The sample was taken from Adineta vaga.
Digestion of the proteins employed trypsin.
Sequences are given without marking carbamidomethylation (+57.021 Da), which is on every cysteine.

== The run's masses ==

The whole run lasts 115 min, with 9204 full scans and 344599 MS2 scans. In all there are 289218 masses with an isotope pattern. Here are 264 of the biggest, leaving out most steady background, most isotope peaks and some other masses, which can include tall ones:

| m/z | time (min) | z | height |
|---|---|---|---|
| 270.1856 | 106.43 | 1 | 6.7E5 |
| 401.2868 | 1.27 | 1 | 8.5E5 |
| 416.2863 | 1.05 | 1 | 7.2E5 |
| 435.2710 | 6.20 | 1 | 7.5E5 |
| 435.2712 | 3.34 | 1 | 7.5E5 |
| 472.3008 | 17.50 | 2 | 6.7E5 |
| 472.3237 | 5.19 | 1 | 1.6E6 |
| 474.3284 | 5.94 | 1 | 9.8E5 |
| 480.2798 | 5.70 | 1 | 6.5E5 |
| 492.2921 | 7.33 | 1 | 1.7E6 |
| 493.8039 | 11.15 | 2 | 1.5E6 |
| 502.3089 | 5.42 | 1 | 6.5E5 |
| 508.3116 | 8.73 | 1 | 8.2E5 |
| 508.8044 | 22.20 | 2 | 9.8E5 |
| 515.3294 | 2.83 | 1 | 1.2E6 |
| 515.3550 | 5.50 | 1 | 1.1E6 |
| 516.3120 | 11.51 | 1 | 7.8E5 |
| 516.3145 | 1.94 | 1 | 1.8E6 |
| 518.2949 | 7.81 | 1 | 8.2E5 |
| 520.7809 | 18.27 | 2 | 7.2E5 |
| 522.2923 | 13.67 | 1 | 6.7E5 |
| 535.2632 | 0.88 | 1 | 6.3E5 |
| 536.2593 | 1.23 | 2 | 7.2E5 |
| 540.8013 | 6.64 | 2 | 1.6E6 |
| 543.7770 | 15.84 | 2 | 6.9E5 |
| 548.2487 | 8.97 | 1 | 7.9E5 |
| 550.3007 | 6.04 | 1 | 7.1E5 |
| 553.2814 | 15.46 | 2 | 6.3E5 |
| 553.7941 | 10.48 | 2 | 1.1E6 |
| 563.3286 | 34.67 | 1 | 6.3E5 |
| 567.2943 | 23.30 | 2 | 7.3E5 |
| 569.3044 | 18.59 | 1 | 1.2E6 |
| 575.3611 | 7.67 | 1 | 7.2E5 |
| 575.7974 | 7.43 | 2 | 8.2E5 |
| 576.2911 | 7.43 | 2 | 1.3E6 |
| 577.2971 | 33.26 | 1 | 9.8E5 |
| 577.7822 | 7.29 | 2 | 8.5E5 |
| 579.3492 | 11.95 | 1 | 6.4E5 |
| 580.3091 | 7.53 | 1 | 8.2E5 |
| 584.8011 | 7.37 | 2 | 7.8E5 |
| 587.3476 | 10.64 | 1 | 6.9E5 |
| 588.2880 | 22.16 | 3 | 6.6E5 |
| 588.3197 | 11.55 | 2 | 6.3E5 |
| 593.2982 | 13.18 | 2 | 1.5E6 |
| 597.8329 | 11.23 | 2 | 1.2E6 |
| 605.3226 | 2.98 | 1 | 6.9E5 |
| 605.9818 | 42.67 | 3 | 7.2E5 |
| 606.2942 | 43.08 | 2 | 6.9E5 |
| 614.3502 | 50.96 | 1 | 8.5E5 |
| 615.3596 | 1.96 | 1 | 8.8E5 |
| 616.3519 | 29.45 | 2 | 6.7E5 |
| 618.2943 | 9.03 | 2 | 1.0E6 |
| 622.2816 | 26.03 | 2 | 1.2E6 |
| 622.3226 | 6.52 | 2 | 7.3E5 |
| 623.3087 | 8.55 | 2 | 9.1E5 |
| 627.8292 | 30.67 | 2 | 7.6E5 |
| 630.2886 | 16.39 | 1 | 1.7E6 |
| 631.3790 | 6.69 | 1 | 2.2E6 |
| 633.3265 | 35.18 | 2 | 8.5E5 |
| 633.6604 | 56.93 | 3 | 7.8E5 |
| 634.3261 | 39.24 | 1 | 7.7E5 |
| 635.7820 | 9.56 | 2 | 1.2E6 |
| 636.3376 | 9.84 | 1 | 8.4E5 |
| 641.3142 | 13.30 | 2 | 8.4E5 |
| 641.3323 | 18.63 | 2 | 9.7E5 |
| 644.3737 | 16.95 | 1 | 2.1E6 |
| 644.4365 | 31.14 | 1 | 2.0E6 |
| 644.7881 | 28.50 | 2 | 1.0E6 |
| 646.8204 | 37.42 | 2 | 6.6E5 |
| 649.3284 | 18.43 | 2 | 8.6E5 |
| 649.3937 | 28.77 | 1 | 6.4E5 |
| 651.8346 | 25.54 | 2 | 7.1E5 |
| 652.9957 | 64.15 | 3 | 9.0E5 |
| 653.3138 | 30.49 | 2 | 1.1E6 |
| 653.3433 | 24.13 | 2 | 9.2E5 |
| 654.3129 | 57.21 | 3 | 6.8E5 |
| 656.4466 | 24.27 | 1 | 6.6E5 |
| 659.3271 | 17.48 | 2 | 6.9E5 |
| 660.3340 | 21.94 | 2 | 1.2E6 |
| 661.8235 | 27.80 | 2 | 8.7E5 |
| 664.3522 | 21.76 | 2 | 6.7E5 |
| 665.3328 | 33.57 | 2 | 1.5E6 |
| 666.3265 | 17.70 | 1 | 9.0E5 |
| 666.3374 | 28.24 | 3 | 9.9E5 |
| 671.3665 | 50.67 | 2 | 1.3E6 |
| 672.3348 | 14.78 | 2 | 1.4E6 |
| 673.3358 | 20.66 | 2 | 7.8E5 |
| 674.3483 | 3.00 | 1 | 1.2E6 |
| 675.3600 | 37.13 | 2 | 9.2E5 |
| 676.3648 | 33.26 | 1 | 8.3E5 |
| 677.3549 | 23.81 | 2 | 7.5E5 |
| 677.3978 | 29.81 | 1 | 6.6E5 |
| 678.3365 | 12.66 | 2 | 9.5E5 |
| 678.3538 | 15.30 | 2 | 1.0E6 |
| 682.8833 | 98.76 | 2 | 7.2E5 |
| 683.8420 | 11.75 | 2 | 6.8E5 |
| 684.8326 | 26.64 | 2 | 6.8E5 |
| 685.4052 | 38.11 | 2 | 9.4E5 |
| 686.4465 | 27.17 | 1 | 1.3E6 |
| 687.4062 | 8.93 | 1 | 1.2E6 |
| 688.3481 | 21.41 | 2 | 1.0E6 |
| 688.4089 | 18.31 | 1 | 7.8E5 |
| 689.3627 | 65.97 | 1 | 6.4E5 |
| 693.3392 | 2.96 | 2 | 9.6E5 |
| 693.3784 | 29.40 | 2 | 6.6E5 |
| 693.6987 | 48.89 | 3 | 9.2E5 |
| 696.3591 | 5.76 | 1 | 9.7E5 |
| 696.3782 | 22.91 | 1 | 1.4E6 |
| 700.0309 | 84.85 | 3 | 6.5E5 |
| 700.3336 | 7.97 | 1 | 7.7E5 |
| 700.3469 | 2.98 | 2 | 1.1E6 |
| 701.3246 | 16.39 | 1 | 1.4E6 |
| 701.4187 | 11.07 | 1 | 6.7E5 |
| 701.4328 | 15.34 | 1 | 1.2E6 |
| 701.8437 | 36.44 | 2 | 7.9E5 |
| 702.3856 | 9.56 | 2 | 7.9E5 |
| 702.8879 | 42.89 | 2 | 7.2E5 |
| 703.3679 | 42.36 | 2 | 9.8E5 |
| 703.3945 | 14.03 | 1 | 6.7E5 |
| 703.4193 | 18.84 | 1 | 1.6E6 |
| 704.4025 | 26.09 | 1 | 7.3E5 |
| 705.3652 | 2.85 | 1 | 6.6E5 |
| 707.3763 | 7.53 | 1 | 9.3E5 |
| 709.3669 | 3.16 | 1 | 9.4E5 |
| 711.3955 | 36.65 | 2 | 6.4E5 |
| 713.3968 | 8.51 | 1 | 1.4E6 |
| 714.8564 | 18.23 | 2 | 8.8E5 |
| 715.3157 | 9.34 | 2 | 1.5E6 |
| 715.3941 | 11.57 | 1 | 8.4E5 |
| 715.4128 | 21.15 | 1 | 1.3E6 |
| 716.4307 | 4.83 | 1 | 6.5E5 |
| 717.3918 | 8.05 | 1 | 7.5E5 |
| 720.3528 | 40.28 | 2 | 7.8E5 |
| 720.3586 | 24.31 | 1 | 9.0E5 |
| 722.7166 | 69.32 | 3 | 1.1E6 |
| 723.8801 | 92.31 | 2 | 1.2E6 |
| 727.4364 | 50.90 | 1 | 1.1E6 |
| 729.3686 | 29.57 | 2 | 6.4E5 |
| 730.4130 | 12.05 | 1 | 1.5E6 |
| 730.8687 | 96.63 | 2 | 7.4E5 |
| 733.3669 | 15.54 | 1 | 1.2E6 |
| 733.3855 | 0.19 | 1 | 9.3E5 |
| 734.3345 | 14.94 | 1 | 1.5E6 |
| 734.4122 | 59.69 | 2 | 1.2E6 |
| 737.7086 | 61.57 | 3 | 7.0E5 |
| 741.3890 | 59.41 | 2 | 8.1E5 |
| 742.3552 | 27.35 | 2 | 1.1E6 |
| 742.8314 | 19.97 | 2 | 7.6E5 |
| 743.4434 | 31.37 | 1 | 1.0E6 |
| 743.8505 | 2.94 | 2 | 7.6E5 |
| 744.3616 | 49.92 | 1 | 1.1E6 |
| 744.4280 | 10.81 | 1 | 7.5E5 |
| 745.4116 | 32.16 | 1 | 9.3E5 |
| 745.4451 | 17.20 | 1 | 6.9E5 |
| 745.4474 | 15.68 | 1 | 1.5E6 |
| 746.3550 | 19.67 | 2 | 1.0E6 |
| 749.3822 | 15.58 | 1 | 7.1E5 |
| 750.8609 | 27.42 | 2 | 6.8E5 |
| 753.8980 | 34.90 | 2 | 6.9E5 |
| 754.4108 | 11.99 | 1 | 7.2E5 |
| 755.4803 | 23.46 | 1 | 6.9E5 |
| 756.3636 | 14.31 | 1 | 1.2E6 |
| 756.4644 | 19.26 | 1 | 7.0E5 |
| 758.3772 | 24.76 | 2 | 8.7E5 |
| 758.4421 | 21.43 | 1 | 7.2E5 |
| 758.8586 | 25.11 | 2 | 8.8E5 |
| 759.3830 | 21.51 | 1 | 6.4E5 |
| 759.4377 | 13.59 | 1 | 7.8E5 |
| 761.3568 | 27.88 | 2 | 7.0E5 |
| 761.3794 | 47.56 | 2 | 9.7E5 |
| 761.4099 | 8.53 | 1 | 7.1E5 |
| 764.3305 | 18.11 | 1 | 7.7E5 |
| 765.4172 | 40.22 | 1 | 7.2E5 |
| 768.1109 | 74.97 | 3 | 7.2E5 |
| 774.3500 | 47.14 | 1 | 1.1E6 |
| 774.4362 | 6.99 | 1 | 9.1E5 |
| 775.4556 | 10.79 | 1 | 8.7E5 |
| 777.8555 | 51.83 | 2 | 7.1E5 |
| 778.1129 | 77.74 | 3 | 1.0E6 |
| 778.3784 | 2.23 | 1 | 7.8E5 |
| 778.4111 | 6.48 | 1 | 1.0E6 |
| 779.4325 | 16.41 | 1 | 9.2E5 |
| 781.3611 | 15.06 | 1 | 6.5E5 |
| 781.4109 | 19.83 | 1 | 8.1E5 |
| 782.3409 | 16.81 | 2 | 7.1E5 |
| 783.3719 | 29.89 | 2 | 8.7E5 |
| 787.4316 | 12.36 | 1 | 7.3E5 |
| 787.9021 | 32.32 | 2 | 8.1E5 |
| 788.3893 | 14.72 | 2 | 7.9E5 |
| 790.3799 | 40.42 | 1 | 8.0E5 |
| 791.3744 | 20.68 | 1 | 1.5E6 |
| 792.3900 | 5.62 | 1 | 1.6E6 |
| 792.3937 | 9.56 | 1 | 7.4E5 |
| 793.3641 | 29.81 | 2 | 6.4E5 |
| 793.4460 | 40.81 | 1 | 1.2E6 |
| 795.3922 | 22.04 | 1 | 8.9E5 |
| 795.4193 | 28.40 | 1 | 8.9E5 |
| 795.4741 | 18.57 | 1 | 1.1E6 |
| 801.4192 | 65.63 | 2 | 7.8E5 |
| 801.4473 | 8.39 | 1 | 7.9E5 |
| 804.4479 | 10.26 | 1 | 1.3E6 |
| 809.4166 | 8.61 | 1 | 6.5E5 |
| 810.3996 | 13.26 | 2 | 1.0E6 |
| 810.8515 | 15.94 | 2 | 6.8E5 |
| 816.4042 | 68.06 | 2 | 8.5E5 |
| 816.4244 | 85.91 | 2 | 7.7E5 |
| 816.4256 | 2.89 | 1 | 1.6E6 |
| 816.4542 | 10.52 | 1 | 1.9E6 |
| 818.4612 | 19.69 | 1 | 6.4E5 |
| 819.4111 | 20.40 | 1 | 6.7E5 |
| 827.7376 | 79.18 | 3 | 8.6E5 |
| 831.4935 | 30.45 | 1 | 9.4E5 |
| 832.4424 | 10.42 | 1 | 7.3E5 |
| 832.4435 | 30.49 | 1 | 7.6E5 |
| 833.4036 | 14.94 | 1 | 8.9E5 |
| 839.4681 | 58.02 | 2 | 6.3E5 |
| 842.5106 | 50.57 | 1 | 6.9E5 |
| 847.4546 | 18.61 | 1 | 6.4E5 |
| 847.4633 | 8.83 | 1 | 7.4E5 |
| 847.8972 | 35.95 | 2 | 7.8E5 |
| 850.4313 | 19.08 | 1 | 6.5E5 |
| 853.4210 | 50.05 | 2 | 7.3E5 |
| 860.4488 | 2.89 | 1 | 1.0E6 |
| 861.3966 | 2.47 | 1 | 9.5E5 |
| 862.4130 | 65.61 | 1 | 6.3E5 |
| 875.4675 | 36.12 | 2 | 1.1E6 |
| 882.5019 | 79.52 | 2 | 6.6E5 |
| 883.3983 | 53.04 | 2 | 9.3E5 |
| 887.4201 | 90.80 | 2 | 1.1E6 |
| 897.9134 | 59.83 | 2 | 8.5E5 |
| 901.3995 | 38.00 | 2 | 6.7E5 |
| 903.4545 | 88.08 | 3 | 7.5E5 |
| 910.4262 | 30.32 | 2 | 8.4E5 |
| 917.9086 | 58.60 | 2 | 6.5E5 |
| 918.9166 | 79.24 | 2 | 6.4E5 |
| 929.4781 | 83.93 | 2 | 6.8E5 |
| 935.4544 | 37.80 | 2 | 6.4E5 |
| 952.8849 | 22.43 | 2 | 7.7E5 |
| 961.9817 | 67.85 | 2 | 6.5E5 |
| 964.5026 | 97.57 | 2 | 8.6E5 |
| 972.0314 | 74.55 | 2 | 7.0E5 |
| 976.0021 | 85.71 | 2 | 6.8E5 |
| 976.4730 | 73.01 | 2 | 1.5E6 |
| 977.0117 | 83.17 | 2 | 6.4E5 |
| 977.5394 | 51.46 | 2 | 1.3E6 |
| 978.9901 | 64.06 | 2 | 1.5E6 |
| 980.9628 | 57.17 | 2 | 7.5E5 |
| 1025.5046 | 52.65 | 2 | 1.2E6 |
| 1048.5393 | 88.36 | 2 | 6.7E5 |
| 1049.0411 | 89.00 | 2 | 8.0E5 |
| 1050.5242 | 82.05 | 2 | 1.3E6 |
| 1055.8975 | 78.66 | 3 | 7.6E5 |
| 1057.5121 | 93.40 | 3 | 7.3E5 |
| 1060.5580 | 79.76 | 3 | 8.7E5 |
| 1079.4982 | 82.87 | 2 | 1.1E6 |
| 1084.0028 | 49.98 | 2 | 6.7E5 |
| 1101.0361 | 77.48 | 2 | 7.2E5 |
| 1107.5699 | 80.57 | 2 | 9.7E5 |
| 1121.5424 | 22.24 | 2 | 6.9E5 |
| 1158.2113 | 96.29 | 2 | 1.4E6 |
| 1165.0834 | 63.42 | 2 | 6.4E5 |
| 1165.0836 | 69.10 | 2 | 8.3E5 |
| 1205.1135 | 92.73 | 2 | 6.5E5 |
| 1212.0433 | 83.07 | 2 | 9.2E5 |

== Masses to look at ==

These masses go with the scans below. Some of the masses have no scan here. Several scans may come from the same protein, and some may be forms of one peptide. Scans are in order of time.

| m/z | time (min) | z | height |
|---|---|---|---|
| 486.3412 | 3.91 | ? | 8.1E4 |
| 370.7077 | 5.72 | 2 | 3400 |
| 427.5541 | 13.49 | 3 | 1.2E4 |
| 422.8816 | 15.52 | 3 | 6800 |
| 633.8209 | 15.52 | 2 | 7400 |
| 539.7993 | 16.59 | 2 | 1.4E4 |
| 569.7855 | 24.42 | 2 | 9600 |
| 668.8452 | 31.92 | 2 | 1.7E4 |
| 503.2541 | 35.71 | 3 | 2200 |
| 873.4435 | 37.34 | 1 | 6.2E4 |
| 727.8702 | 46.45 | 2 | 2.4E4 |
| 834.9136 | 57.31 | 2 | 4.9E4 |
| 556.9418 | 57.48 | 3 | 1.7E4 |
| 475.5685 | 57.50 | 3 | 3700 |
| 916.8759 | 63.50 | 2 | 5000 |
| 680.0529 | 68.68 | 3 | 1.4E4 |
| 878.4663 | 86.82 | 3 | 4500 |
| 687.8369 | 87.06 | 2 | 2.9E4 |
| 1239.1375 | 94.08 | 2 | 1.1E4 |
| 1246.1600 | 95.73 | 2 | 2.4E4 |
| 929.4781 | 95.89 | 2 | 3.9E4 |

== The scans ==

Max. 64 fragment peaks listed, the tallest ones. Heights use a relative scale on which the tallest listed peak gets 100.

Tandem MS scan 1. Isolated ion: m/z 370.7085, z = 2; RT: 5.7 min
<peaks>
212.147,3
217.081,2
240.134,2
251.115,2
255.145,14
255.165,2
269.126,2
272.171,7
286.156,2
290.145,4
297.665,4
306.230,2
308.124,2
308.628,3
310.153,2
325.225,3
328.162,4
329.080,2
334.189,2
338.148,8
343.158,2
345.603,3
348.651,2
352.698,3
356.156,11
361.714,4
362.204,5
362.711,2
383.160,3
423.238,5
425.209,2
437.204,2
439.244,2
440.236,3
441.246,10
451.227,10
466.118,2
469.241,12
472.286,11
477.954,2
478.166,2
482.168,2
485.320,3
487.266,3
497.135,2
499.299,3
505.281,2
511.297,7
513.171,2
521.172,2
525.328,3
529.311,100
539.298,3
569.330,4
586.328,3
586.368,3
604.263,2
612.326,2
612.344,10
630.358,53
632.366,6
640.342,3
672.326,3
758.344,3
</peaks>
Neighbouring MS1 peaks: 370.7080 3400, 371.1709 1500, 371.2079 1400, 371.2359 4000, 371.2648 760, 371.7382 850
Proposed peptides:
#1 QT[-18.0106]GSLPR: low, 60%
#2 none of these: low, 40%
From: EF-hand domain-containing protein (XAT740_LOCUS5898, A0A813WRE7, Adineta ricciae), if the peptide is right
Ions assigned:
251.12 b3-H2O
255.15 y2-NH3
269.13 b3
272.17 y2
328.16 a4
338.15 b4-H2O
356.16 b4
441.25 a5
451.23 b5-H2O
469.24 b5
472.29 y4
511.30 y5-H2O
529.31 y5
612.34 y6

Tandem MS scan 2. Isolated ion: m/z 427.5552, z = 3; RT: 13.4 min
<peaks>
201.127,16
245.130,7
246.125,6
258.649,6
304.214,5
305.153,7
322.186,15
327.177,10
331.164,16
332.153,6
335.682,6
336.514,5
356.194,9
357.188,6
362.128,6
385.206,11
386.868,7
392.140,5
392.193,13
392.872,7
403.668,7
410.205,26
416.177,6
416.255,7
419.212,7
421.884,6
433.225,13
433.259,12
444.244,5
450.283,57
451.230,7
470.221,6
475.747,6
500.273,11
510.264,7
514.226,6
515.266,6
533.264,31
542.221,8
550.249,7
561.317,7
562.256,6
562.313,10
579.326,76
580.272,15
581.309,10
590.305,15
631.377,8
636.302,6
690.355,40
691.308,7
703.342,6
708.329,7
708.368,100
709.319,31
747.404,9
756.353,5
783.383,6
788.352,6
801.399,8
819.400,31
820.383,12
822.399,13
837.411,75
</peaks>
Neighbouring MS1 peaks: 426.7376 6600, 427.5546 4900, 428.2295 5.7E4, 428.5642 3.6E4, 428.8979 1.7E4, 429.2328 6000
Proposed peptides: unassigned

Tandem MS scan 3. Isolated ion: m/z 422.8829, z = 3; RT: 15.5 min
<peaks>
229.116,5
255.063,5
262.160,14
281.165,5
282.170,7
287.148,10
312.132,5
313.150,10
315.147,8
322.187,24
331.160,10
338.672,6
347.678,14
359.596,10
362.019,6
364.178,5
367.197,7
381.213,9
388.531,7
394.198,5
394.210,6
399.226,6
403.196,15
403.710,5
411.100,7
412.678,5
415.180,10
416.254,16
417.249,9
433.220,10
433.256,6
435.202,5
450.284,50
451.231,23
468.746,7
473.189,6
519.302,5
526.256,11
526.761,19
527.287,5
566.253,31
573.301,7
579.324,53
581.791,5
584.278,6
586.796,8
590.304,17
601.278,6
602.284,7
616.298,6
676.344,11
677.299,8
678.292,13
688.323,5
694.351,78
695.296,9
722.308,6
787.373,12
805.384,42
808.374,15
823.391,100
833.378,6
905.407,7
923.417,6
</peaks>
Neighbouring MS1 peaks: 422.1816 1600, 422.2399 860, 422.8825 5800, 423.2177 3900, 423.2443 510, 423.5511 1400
Proposed peptides:
#1 SKDIEDEFRK: very high, 99%
From: EF-hand domain-containing protein (XAT740_LOCUS5898, A0A813WRE7, Adineta ricciae)
Ions assigned:
229.12 int DI
281.17 y4-H2O^2
287.15 b5^2
313.15 b3-H2O
331.16 b3
338.67 y5-H2O^2
347.68 y5^2
403.20 y6-H2O^2
433.22 int EFR
433.26 y3-NH3
450.28 y3
468.75 y7^2
473.19 int DIED
526.26 y8^2
579.32 y4
581.79 y9-NH3^2
590.30 y9^2
676.34 y5-H2O
688.32 b6
694.35 y5
805.38 y6-H2O
823.39 y6

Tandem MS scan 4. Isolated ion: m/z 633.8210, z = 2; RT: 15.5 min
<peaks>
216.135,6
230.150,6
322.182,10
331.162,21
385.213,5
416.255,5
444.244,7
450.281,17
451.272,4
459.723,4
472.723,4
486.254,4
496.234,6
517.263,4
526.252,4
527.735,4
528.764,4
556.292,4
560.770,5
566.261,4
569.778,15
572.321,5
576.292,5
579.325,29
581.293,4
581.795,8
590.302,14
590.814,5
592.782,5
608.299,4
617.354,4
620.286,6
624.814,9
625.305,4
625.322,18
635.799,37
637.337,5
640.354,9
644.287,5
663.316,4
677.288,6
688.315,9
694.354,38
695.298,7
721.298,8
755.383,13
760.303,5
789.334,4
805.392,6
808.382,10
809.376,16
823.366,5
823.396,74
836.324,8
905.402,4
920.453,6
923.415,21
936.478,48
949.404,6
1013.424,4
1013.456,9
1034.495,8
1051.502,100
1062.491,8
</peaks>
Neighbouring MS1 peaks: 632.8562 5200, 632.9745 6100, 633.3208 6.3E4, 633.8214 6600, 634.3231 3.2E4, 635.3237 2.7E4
The same neutral mass as scan 3, at another charge and at about the same time. Shared peaks include scan 3's b3, b6, y3, y4, y5, y6, y8^2 and y9^2.
Proposed peptides:
#1 SKDIEDEFRK: very high, 99%
From: EF-hand domain-containing protein (XAT740_LOCUS5898, A0A813WRE7, Adineta ricciae)
Ions assigned:
216.14 b2
331.16 b3
444.24 b4
450.28 y3
486.25 int KDIE
526.25 y8^2
560.77 b9^2
579.33 y4
581.29 y9-H2O^2
581.80 y9-NH3^2
590.30 y9^2
624.81 precursor-H2O^2
625.31 precursor-NH3^2
688.32 b6
694.35 y5
805.39 y6-H2O
823.40 y6
936.48 y7
1034.50 y8-NH3
1051.50 y8

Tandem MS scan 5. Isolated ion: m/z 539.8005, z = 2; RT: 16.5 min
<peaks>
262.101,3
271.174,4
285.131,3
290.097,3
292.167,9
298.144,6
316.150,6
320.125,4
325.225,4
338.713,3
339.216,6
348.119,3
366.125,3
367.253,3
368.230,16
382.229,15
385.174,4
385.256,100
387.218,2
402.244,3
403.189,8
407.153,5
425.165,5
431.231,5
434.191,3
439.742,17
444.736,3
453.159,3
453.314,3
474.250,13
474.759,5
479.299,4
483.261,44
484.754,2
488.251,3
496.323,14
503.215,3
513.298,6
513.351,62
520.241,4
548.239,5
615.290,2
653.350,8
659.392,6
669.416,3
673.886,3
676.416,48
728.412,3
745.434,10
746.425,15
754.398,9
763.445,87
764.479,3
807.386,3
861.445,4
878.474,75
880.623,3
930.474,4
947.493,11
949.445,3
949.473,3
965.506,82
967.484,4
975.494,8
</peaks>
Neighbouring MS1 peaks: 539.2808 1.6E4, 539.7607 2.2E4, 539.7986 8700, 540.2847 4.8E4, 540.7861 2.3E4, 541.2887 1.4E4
Proposed peptides:
#1 LSDSYKPLR: very high, 99%
From: EF-hand domain-containing protein (XAT740_LOCUS5898, A0A813WRE7, Adineta ricciae)
Ions assigned:
271.17 y2-NH3
290.10 int SDS
292.17 int YK
298.14 b3-H2O
316.15 b3
338.71 y5^2
368.23 y3-NH3
382.23 y6^2
385.17 b4-H2O
385.26 y3
403.19 b4
431.23 y7-NH3^2
439.74 y7^2
474.25 y8-H2O^2
483.26 y8^2
496.32 y4-NH3
513.35 y4
548.24 b5-H2O
659.39 y5-NH3
676.42 y5
745.43 y6-H2O
746.43 y6-NH3
763.45 y6
861.45 y7-NH3
878.47 y7
947.49 y8-H2O
965.51 y8

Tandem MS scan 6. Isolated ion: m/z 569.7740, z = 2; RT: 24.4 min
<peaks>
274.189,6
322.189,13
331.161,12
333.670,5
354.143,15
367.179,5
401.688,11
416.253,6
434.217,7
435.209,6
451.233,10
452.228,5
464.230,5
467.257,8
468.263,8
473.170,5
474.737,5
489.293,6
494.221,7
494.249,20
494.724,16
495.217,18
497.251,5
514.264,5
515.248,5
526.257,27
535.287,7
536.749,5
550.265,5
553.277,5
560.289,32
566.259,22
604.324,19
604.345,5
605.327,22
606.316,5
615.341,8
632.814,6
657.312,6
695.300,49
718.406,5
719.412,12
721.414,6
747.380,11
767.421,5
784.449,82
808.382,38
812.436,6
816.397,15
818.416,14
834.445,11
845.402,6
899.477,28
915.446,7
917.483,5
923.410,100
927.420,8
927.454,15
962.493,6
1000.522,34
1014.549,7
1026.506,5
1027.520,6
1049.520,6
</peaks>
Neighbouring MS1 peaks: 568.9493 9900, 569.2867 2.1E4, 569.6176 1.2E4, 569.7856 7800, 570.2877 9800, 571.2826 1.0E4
Compared with scan 3, the neutral mass is about 128.09 Da lighter. Shared peaks include that scan's b3. Shifted by that mass, divided by the ion's charge: scan 3's y3 to 322.19 (y2 here), y4 to 451.23 (y3 here), y5 to 566.26 (y4 here), y6 to 695.30 (y5 here), y9^2 to 526.26 (y8^2 here).
Proposed peptides:
#1 SKDIEDEFR: very high, 99%
From: EF-hand domain-containing protein (XAT740_LOCUS5898, A0A813WRE7, Adineta ricciae)
Ions assigned:
322.19 y2
331.16 b3
451.23 y3
526.26 y8^2
566.26 y4
695.30 y5
808.38 y6
923.41 y7
Likely interfering peptide: HTDPVWQVR, charge 2, m/z 569.30; its peaks: y2 274.19, b3 354.14, b5 550.27, y6 784.45, y7 899.48, y8 1000.52

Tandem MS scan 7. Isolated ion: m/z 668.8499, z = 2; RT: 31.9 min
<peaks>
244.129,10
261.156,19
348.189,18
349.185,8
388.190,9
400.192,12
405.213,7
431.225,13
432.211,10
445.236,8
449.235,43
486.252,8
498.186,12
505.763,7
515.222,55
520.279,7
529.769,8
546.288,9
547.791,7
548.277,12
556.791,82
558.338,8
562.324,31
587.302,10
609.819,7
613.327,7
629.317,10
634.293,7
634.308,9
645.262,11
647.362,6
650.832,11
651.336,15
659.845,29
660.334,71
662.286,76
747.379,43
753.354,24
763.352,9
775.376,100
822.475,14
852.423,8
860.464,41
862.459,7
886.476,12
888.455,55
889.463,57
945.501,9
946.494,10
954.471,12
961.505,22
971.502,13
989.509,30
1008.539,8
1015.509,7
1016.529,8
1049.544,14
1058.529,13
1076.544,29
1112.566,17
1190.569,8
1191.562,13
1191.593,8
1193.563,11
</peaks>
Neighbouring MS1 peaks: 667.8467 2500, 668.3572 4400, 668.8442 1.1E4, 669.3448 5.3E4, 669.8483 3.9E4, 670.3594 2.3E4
Proposed peptides:
#1 RGDADFILTSNK: very high, 99%
From: EF-hand domain-containing protein (XAT740_LOCUS5898, A0A813WRE7, Adineta ricciae)
Ions assigned:
244.13 y2-NH3
261.16 y2
348.19 y3
388.19 b7^2
400.19 b4
431.23 y4-H2O
432.21 y4-NH3
449.24 y4
486.25 b9-H2O^2
498.19 b5-NH3
515.22 b5
529.77 b10-H2O^2
562.32 y5
634.29 a6
645.26 b6-NH3
659.85 precursor-H2O^2
660.33 precursor-NH3^2
662.29 b6
747.38 a7
775.38 b7
822.48 y7
860.46 a8
888.46 b8
889.46 b8 13C
971.50 b9-H2O
989.51 b9
1008.54 y9
1058.53 b10-H2O
1076.54 b10
1190.57 b11

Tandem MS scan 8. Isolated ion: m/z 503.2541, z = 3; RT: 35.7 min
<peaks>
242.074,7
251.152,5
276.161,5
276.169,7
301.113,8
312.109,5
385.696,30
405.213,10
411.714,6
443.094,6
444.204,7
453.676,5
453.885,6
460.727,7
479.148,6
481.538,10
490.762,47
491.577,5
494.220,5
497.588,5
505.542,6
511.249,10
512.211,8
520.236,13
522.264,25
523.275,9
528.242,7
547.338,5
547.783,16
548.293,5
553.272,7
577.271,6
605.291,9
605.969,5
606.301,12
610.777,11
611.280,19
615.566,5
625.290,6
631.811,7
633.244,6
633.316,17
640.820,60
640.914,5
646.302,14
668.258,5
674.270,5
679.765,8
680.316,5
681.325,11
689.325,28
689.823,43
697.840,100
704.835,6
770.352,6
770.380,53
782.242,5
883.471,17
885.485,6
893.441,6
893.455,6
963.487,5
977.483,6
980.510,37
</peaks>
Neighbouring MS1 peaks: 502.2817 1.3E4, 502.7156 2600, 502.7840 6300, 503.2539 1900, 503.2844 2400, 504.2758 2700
Proposed peptides:
#1 INADNPVHIEETR: moderate, 65%
#2 LNADNPVHIEETR: very low, 30%
Mass alone cannot separate the I and L versions.
From: EF-hand domain-containing protein (XAT740_LOCUS5898, A0A813WRE7, Adineta ricciae)
Ions assigned (best match):
251.15 int HI
276.17 y2
301.11 int NAD
405.21 y3
490.76 y8^2
497.59 precursor-NH3^3
528.24 b5
547.78 y9^2
605.29 y10^2
625.29 b6
631.81 y11-H2O^2
640.82 y11^2
689.33 y12-NH3^2
689.82 y12-NH3^2 13C
697.84 y12^2
883.47 y7
963.49 y8-NH3
980.51 y8

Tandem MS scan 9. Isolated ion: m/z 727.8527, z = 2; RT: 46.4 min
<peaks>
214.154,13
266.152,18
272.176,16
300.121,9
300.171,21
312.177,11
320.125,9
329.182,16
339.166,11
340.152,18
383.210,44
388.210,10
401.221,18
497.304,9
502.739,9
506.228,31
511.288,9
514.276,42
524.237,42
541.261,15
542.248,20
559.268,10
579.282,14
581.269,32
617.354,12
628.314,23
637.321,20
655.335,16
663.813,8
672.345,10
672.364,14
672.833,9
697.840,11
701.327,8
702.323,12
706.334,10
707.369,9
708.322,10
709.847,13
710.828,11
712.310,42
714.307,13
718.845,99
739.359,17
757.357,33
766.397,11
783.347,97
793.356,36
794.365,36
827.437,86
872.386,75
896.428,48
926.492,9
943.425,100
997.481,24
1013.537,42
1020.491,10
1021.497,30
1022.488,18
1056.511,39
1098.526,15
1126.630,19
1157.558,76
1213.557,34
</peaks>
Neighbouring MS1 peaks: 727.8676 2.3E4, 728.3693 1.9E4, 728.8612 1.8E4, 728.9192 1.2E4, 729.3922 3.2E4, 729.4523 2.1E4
Proposed peptides: not identified

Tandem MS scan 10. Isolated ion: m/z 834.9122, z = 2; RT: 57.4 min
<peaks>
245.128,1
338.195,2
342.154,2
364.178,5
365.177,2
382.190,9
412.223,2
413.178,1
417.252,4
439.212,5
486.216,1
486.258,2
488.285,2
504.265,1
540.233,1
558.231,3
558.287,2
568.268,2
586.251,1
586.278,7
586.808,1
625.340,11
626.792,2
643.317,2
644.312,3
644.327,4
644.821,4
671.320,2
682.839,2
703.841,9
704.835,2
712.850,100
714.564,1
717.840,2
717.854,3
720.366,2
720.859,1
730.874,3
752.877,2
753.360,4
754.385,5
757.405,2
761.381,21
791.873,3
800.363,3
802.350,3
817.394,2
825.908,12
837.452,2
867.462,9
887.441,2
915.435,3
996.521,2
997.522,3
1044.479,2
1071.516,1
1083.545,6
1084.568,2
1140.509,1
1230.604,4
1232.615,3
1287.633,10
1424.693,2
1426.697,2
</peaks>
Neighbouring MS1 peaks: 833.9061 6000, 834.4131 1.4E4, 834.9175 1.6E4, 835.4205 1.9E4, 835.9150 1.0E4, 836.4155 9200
Proposed peptides:
#1 FPHGYAELEHALER: very high, 99%
From: EF-hand domain-containing protein (XAT740_LOCUS5898, A0A813WRE7, Adineta ricciae)
Ions assigned:
245.13 b2
364.18 b3-H2O
382.19 b3
417.25 y3
439.21 b4
488.29 y4
625.34 y5
626.79 b11^2
644.33 y11^2
703.84 y12-H2O^2
712.85 y12^2
752.88 y13-NH3^2
754.39 y6
761.38 y13^2
802.35 b7
825.91 precursor-H2O^2
867.46 y7
887.44 a8
915.44 b8
996.52 y8
1044.48 b9
1230.60 y10
1287.63 y11
1424.69 y12

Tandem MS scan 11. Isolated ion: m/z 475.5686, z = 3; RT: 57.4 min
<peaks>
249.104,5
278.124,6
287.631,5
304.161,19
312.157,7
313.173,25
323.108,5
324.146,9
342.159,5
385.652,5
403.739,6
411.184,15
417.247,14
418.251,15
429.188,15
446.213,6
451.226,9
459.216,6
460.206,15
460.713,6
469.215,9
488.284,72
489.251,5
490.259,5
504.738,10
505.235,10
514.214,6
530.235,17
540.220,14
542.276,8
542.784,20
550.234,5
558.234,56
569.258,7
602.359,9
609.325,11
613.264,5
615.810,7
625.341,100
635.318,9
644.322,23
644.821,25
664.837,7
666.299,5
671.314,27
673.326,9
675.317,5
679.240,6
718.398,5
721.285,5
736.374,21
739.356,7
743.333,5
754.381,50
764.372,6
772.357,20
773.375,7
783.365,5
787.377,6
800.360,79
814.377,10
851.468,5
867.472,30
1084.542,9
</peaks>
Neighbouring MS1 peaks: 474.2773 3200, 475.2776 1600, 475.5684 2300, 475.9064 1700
Compared with scan 10, the neutral mass is about 244.13 Da lighter. The peaks in common include scan 10's y3, y4, y5, y6, y7 and y11^2. Moved by the same mass, divided by the ion's charge: scan 10's b7 to 558.23 (b5 here), b8 to 671.31 (b6 here), b9 to 800.36 (b7 here), b11^2 to 504.74 (b9^2 here).
Proposed peptides:
#1 HGYAELEHALER: very high, 99%
From: EF-hand domain-containing protein (XAT740_LOCUS5898, A0A813WRE7, Adineta ricciae)
Ions assigned:
304.16 y2
313.17 y5^2
411.18 b4-H2O
417.25 y3
429.19 b4
460.21 b8-H2O^2
469.22 b8^2
488.28 y4
504.74 b9^2
505.24 b9^2 13C
530.24 a5
540.22 b5-H2O
558.23 b5
615.81 y10^2
625.34 y5
635.32 y11-H2O^2
644.32 y11^2
644.82 y11^2 13C
671.31 b6
736.37 y6-H2O
754.38 y6
800.36 b7
867.47 y7

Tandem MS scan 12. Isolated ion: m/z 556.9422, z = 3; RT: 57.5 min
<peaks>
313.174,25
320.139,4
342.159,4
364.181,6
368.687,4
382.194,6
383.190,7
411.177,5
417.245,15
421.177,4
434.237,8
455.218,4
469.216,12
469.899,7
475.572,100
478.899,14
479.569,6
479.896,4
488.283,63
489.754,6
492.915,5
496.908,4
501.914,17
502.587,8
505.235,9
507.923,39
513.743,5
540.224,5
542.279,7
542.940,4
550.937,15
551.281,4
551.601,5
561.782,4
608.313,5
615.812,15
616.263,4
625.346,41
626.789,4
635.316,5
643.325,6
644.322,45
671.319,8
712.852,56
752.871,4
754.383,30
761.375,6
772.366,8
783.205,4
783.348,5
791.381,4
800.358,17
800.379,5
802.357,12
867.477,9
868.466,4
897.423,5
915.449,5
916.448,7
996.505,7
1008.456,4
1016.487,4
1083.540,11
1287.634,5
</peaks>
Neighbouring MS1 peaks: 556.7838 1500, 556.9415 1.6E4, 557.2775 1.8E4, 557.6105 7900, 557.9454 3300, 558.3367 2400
The same neutral mass as scan 10, at another charge and at about the same time. Recurring here: that scan's y5, y6, y7, y8, y11, y11^2, y12^2 and y13^2.
Proposed peptides:
#1 FPHGYAELEHALER: very high, 99%
From: EF-hand domain-containing protein (XAT740_LOCUS5898, A0A813WRE7, Adineta ricciae)
Ions assigned:
313.17 y5^2
364.18 b3-H2O
368.69 y6-H2O^2
382.19 b3
417.25 y3
434.24 y7^2
475.57 y12^3
488.28 y4
489.75 y8-H2O^2
507.92 y13^3
513.74 b9-H2O^2
550.94 precursor-H2O^3
608.31 y5-NH3
615.81 y10^2
625.35 y5
626.79 b11^2
635.32 y11-H2O^2
644.32 y11^2
712.85 y12^2
752.87 y13-NH3^2
754.38 y6
761.38 y13^2
802.36 b7
867.48 y7
897.42 b8-H2O
915.45 b8
996.51 y8
1287.63 y11

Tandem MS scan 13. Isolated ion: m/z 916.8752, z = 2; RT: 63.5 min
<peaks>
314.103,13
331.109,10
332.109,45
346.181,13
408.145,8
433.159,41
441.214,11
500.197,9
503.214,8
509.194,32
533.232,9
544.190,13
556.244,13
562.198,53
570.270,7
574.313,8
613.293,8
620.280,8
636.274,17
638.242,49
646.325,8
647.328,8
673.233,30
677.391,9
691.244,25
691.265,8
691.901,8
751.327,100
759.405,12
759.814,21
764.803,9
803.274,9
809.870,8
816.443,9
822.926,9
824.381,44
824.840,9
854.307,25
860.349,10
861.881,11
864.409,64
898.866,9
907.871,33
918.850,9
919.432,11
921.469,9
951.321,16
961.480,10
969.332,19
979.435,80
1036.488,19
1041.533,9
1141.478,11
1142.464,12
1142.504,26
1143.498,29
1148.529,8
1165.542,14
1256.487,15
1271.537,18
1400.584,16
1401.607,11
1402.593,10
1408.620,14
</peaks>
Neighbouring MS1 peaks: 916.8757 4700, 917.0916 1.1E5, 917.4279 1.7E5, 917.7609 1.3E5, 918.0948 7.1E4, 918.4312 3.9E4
Proposed peptides:
#1 FPDDYDTDLDSEWSK: low, 40%
#2 none of these: low, 60%
From: PLAT domain-containing protein (JYZ213_LOCUS23366, A0A818L1Z7, Adineta steineri), if the peptide is right
Ions assigned:
332.11 int DTD
638.24 b5
751.33 y6
854.31 b7
864.41 y7
907.87 precursor-H2O^2
951.32 b8-H2O
969.33 b8
979.44 y8

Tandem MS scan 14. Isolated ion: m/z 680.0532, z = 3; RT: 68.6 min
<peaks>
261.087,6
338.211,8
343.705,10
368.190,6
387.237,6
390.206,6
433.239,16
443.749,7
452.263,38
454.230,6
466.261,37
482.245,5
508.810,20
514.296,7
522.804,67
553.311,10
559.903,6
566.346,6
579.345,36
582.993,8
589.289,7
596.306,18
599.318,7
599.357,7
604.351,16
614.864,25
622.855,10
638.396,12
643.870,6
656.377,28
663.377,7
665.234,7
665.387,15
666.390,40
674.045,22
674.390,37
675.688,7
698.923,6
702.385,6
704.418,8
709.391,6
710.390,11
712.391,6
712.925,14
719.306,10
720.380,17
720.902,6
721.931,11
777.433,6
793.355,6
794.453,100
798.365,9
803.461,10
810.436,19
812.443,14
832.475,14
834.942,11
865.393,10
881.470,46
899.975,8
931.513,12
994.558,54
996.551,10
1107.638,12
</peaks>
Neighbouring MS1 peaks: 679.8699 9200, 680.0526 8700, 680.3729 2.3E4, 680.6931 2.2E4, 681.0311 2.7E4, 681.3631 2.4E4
Proposed peptides:
#1 IDRPALQHLIATIYGTQK: very high, 99%
From: EF-hand domain-containing protein (XAT740_LOCUS5898, A0A813WRE7, Adineta ricciae)
Ions assigned:
368.19 b3-NH3
433.24 y4
466.26 b8^2
522.80 b9^2
553.31 b5
579.35 b10^2
596.31 y5
614.86 b11^2
622.86 y11^2
638.40 a6
656.38 b12-H2O^2
665.39 b12^2
666.39 b6
674.05 precursor-H2O^3
709.39 y6
712.93 b13-H2O^2
721.93 b13^2
777.43 b7-NH3
794.45 b7
803.46 b14^2
810.44 y7
881.47 y8
931.51 b8
994.56 y9
1107.64 y10

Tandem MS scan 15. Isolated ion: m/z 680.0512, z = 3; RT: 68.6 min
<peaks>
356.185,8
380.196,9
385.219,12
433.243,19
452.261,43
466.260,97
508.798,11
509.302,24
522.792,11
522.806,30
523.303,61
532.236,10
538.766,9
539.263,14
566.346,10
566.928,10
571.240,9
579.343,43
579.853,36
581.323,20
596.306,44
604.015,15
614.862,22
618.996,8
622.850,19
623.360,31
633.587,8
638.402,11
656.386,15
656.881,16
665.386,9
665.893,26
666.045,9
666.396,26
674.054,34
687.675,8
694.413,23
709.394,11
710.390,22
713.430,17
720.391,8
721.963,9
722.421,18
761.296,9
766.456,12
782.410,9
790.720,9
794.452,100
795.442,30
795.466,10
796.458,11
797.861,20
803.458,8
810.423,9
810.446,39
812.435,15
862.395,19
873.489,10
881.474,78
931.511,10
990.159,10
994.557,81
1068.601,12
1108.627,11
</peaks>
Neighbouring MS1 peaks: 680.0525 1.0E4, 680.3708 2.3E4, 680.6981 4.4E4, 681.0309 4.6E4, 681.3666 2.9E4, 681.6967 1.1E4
The same precursor as scan 14 and at about the same time. Recurring here: that scan's b14^2, y4, y5, y6, y7, y8, y9 and y11^2.
Proposed peptides:
#1 IDRPALQHLIATIYGTQK: very high, 99%
From: EF-hand domain-containing protein (XAT740_LOCUS5898, A0A813WRE7, Adineta ricciae)
Ions assigned:
385.22 b3
433.24 y4
466.26 b8^2
522.81 b9^2
579.34 b10^2
596.31 y5
604.02 y16^3
614.86 b11^2
622.85 y11^2
638.40 a6
656.39 b12-H2O^2
656.88 b12-NH3^2
665.39 b12^2
666.40 b6
674.05 precursor-H2O^3
709.39 y6
766.46 a7
794.45 b7
803.46 b14^2
810.45 y7
873.49 b16-H2O^2
881.47 y8
931.51 b8
994.56 y9

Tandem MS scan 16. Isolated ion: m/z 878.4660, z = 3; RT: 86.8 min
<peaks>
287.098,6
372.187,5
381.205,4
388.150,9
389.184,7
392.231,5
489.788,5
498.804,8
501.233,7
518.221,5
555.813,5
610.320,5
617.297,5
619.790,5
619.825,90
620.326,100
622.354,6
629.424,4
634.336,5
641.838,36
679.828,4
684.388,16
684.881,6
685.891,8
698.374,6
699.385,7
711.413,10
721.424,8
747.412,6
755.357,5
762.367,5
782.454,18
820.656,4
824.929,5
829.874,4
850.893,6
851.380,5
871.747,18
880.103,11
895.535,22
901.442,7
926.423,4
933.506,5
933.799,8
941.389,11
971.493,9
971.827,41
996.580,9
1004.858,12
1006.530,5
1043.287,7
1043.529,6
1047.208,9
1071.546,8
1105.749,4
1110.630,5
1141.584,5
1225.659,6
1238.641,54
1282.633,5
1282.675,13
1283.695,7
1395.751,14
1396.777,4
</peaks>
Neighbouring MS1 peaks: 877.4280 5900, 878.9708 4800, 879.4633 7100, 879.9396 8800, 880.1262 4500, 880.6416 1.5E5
Proposed peptides:
#1 [+27.9949]-KLNVDLALTNDGIPYQEVINTFK: very low, 20%
#2 K[+27.9949]LNVDLALTNDGIPYQEVINTFK: very low, 10%
#3 none of these: moderate, 70%
The peaks do not settle the modification site.
From: EF-hand domain-containing protein (XAT740_LOCUS5898, A0A813WRE7, Adineta ricciae), if the peptide is right
Ions assigned (best match):
287.10 int NDG
388.15 int TNDG
389.18 int PYQ
489.79 b9-H2O^2
555.81 b10^2
617.30 int PYQEV
619.83 y10^2
620.33 y10^2 13C
622.35 y5
641.84 b12^2
698.37 b13^2
711.41 b6
721.42 y6
782.45 b7
895.54 b8
996.58 b9
1006.53 b18^2
1110.63 b10
1141.58 y9
1225.66 b11
1238.64 y10
1282.68 b12
1395.75 b13

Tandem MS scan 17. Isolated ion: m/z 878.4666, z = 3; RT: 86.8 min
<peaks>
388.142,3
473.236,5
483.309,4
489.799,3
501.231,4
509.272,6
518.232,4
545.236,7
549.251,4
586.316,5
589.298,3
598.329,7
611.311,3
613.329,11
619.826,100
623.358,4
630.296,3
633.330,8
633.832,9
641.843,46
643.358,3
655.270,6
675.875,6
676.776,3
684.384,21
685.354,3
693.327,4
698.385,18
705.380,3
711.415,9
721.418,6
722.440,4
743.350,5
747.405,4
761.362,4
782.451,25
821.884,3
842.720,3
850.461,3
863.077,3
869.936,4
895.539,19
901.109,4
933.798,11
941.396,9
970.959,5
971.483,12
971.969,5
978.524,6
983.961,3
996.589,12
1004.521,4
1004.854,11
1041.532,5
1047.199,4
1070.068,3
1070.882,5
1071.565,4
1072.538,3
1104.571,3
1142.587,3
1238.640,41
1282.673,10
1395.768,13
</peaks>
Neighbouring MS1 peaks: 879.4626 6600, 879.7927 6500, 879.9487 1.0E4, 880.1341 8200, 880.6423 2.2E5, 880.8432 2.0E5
Proposed peptides:
#1 K[+27.9949]LNVDLALTNDGIPYQEVINTFK: low, 40%
#2 [+27.9949]-KLNVDLALTNDGIPYQEVINTFK: very low, 30%
#3 none of these: very low, 30%
The peaks do not settle the modification site.
From: EF-hand domain-containing protein (XAT740_LOCUS5898, A0A813WRE7, Adineta ricciae), if the peptide is right
Ions assigned (best match):
509.27 y4
518.23 int PYQE
598.33 b5
611.31 y10-NH3^2
613.33 b11^2
619.83 y10^2
633.33 b12-NH3^2
633.83 b12-NH3^2 13C
641.84 b12^2
698.39 b13^2
711.42 b6
721.42 y6
782.45 b7
850.46 y7
869.94 y15^2
895.54 b8
978.52 y8
996.59 b9
1238.64 y10
1282.67 b12
1395.77 b13

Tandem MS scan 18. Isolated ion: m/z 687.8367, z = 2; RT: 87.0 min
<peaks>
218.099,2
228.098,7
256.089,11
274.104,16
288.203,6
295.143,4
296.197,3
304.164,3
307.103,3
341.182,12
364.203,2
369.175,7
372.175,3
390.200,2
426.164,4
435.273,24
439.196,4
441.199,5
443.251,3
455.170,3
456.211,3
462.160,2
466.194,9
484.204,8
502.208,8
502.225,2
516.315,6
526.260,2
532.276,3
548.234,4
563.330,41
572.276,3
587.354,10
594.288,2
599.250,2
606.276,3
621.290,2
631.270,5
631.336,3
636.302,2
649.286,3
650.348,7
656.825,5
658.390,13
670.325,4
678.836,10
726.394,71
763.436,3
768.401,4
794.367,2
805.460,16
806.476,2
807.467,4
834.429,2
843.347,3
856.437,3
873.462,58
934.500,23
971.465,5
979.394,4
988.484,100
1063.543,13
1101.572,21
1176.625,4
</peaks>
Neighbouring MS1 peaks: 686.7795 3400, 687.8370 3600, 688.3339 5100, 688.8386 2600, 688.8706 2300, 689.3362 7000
Proposed peptides:
#1 DGTLDFYQFLR: very high, 99%
From: EF-hand domain-containing protein (XAT740_LOCUS5898, A0A813WRE7, Adineta ricciae)
Ions assigned:
274.10 b3
288.20 y2
369.18 b4-H2O
426.16 int DFY
435.27 y3
439.20 int FYQ
484.20 b5-H2O
563.33 y4
621.29 a6
631.27 b6-H2O
649.29 b6
678.84 precursor-H2O^2
726.39 y5
856.44 y6-NH3
873.46 y6
971.47 y7-NH3
988.48 y7
1101.57 y8

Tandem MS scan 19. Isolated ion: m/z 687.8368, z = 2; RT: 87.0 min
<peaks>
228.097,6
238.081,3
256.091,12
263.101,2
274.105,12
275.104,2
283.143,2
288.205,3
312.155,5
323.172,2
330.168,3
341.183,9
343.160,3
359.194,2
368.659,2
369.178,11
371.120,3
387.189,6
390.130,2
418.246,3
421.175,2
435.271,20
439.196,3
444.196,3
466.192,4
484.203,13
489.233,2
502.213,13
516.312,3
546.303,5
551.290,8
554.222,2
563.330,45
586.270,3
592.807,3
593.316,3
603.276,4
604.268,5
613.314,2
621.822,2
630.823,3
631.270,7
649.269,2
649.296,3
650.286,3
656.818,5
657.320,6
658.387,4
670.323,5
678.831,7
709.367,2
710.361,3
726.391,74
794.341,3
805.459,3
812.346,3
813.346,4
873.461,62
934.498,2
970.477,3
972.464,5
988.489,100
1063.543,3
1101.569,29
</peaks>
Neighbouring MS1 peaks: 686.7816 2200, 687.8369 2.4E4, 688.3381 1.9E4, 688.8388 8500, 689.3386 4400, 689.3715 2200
The same precursor as scan 18 and at about the same time. Recurring here: that scan's b3, y2, y3, y4, y5, y6, y7 and y8.
Proposed peptides:
#1 DGTLDFYQFLR: very high, 99%
From: EF-hand domain-containing protein (XAT740_LOCUS5898, A0A813WRE7, Adineta ricciae)
Ions assigned:
256.09 b3-H2O
263.10 int DF
274.11 b3
288.21 y2
312.16 int TLD-H2O
330.17 int TLD
359.19 a4
369.18 b4-H2O
387.19 b4
418.25 y3-NH3
435.27 y3
439.20 int FYQ
484.20 b5-H2O
502.21 b5
546.30 y4-NH3
551.29 y8^2
554.22 int DFYQ
563.33 y4
586.27 int FYQF
592.81 y9-H2O^2
631.27 b6-H2O
678.83 precursor-H2O^2
709.37 y5-NH3
726.39 y5
794.34 b7-H2O
812.35 b7
873.46 y6
970.48 y7-H2O
988.49 y7
1101.57 y8

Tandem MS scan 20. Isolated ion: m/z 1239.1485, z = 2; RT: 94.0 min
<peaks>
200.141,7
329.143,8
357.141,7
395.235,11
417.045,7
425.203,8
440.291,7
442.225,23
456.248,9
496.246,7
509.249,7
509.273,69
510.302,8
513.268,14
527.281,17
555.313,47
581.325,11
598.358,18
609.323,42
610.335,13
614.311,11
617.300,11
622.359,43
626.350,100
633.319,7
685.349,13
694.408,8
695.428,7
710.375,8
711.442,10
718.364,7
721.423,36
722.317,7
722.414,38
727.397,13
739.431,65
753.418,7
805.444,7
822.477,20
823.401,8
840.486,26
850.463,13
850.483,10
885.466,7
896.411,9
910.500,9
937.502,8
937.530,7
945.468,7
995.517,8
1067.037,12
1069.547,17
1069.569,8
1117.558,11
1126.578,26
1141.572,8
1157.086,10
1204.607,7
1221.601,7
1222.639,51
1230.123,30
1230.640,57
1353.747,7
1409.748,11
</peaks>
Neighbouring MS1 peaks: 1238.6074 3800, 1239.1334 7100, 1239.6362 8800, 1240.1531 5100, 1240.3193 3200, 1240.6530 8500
Proposed peptides:
#1 LNVDLALTNDGIPYQEVINTFK: very high, 99%
From: EF-hand domain-containing protein (XAT740_LOCUS5898, A0A813WRE7, Adineta ricciae)
Ions assigned:
200.14 a2
329.14 int NVD
395.24 y3
425.20 b4-NH3
442.23 b4
456.25 int EVIN
509.27 y4
555.31 b5
598.36 a6
609.32 b6-NH3
622.36 y5
626.35 b6
711.44 a7
721.42 y6
722.41 b7-NH3
739.43 b7
822.48 b8-H2O
840.49 b8
850.46 y7
937.50 b9-NH3
1067.04 y19-H2O^2
1069.55 b10
1126.58 b11
1141.57 y9
1221.60 y10-NH3
1222.64 b12-NH3
1230.12 precursor-H2O^2
1230.64 precursor-NH3^2

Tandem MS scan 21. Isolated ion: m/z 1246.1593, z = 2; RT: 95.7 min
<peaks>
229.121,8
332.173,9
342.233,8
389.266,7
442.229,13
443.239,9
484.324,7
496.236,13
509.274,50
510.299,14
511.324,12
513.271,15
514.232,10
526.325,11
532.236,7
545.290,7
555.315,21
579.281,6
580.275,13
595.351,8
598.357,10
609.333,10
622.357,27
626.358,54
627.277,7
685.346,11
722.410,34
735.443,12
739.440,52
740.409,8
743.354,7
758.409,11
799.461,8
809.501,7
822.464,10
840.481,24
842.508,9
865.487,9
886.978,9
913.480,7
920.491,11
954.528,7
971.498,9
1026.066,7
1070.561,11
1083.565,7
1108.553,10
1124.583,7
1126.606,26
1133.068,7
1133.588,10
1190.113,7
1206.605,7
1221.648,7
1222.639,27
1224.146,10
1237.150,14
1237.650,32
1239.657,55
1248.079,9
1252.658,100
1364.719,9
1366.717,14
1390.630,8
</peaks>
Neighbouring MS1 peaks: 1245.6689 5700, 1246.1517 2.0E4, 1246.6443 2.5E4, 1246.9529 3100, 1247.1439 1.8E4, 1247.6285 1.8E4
Proposed peptides: unknown

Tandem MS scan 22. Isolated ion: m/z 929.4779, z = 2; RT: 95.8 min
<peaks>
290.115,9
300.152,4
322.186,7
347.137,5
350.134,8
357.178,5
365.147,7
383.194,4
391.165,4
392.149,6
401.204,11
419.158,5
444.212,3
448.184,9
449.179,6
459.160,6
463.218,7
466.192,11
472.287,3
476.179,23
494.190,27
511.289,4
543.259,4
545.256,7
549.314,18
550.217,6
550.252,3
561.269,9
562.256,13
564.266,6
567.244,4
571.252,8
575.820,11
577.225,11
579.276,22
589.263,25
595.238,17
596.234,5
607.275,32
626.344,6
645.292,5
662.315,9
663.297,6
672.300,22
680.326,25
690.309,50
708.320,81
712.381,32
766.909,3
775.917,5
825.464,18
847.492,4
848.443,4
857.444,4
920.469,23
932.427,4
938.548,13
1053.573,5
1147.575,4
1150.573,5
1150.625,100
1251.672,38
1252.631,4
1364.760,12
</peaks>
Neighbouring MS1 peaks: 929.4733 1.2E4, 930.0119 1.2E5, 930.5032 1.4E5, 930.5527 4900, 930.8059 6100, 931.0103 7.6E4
Proposed peptides:
#1 GSYGELTPDLLYNLFR: very high, 99%
From: EF-hand domain-containing protein (XAT740_LOCUS5898, A0A813WRE7, Adineta ricciae)
Ions assigned:
290.12 b3-H2O
322.19 y2
347.14 b4-H2O
350.13 int YGE
365.15 b4
401.20 int GELT
463.22 int YGEL
466.19 a5
476.18 b5-H2O
494.19 b5
549.31 y4
575.82 y9^2
579.28 a6
589.26 b6-H2O
607.28 b6
626.34 y10^2
680.33 a7
690.31 b7-H2O
708.32 b7
712.38 y5
766.91 y13-H2O^2
775.92 y13^2
825.46 y6
848.44 y14-H2O^2
857.44 y14^2
920.47 precursor-H2O^2
938.55 y7
1053.57 y8
1150.63 y9
1251.67 y10
1364.76 y11

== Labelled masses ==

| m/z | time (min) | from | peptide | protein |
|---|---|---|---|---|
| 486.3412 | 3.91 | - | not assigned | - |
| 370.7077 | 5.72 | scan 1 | QT[-18.0106]GSLPR (uncertain) | EF-hand domain-containing protein (A0A813WRE7), if the peptide is right |
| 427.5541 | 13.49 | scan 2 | not assigned | - |
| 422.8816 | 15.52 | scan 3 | SKDIEDEFRK | EF-hand domain-containing protein (A0A813WRE7) |
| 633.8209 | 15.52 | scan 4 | SKDIEDEFRK | EF-hand domain-containing protein (A0A813WRE7) |
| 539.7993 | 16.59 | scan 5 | LSDSYKPLR | EF-hand domain-containing protein (A0A813WRE7) |
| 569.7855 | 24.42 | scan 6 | SKDIEDEFR | EF-hand domain-containing protein (A0A813WRE7) |
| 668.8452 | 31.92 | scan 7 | RGDADFILTSNK | EF-hand domain-containing protein (A0A813WRE7) |
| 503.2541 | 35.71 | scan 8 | INADNPVHIEETR (I or L uncertain) | EF-hand domain-containing protein (A0A813WRE7) |
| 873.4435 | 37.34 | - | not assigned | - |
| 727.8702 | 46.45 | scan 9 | not assigned | - |
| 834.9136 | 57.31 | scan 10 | FPHGYAELEHALER | EF-hand domain-containing protein (A0A813WRE7) |
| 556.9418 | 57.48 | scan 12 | FPHGYAELEHALER | EF-hand domain-containing protein (A0A813WRE7) |
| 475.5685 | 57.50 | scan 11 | HGYAELEHALER | EF-hand domain-containing protein (A0A813WRE7) |
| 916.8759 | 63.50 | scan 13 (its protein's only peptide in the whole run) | FPDDYDTDLDSEWSK (only a guess) | PLAT domain-containing protein (A0A818L1Z7), if the peptide is right (rests on one peptide) |
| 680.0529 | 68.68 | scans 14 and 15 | IDRPALQHLIATIYGTQK | EF-hand domain-containing protein (A0A813WRE7) |
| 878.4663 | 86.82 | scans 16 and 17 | K[+27.9949]LNVDLALTNDGIPYQEVINTFK (only a guess) | EF-hand domain-containing protein (A0A813WRE7), if the peptide is right |
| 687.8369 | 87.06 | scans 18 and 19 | DGTLDFYQFLR | EF-hand domain-containing protein (A0A813WRE7) |
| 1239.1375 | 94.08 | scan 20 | LNVDLALTNDGIPYQEVINTFK | EF-hand domain-containing protein (A0A813WRE7) |
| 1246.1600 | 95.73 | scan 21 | not assigned | - |
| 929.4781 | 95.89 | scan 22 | GSYGELTPDLLYNLFR | EF-hand domain-containing protein (A0A813WRE7) |

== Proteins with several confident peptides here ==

- Scans 3, 4, 5, 6, 7, 8, 10, 11, 12, 14, 15, 18, 19, 20 and 22: 11 peptides of EF-hand domain-containing protein (XAT740_LOCUS5898, A0A813WRE7, Adineta ricciae). These scans cover residues 165-182, 381-394, 431-452, 462-474, 619-628, 632-647, 672-682, 703-714 and 844-852 of its 915 residues. Scans 1, 16 and 17 may belong here too.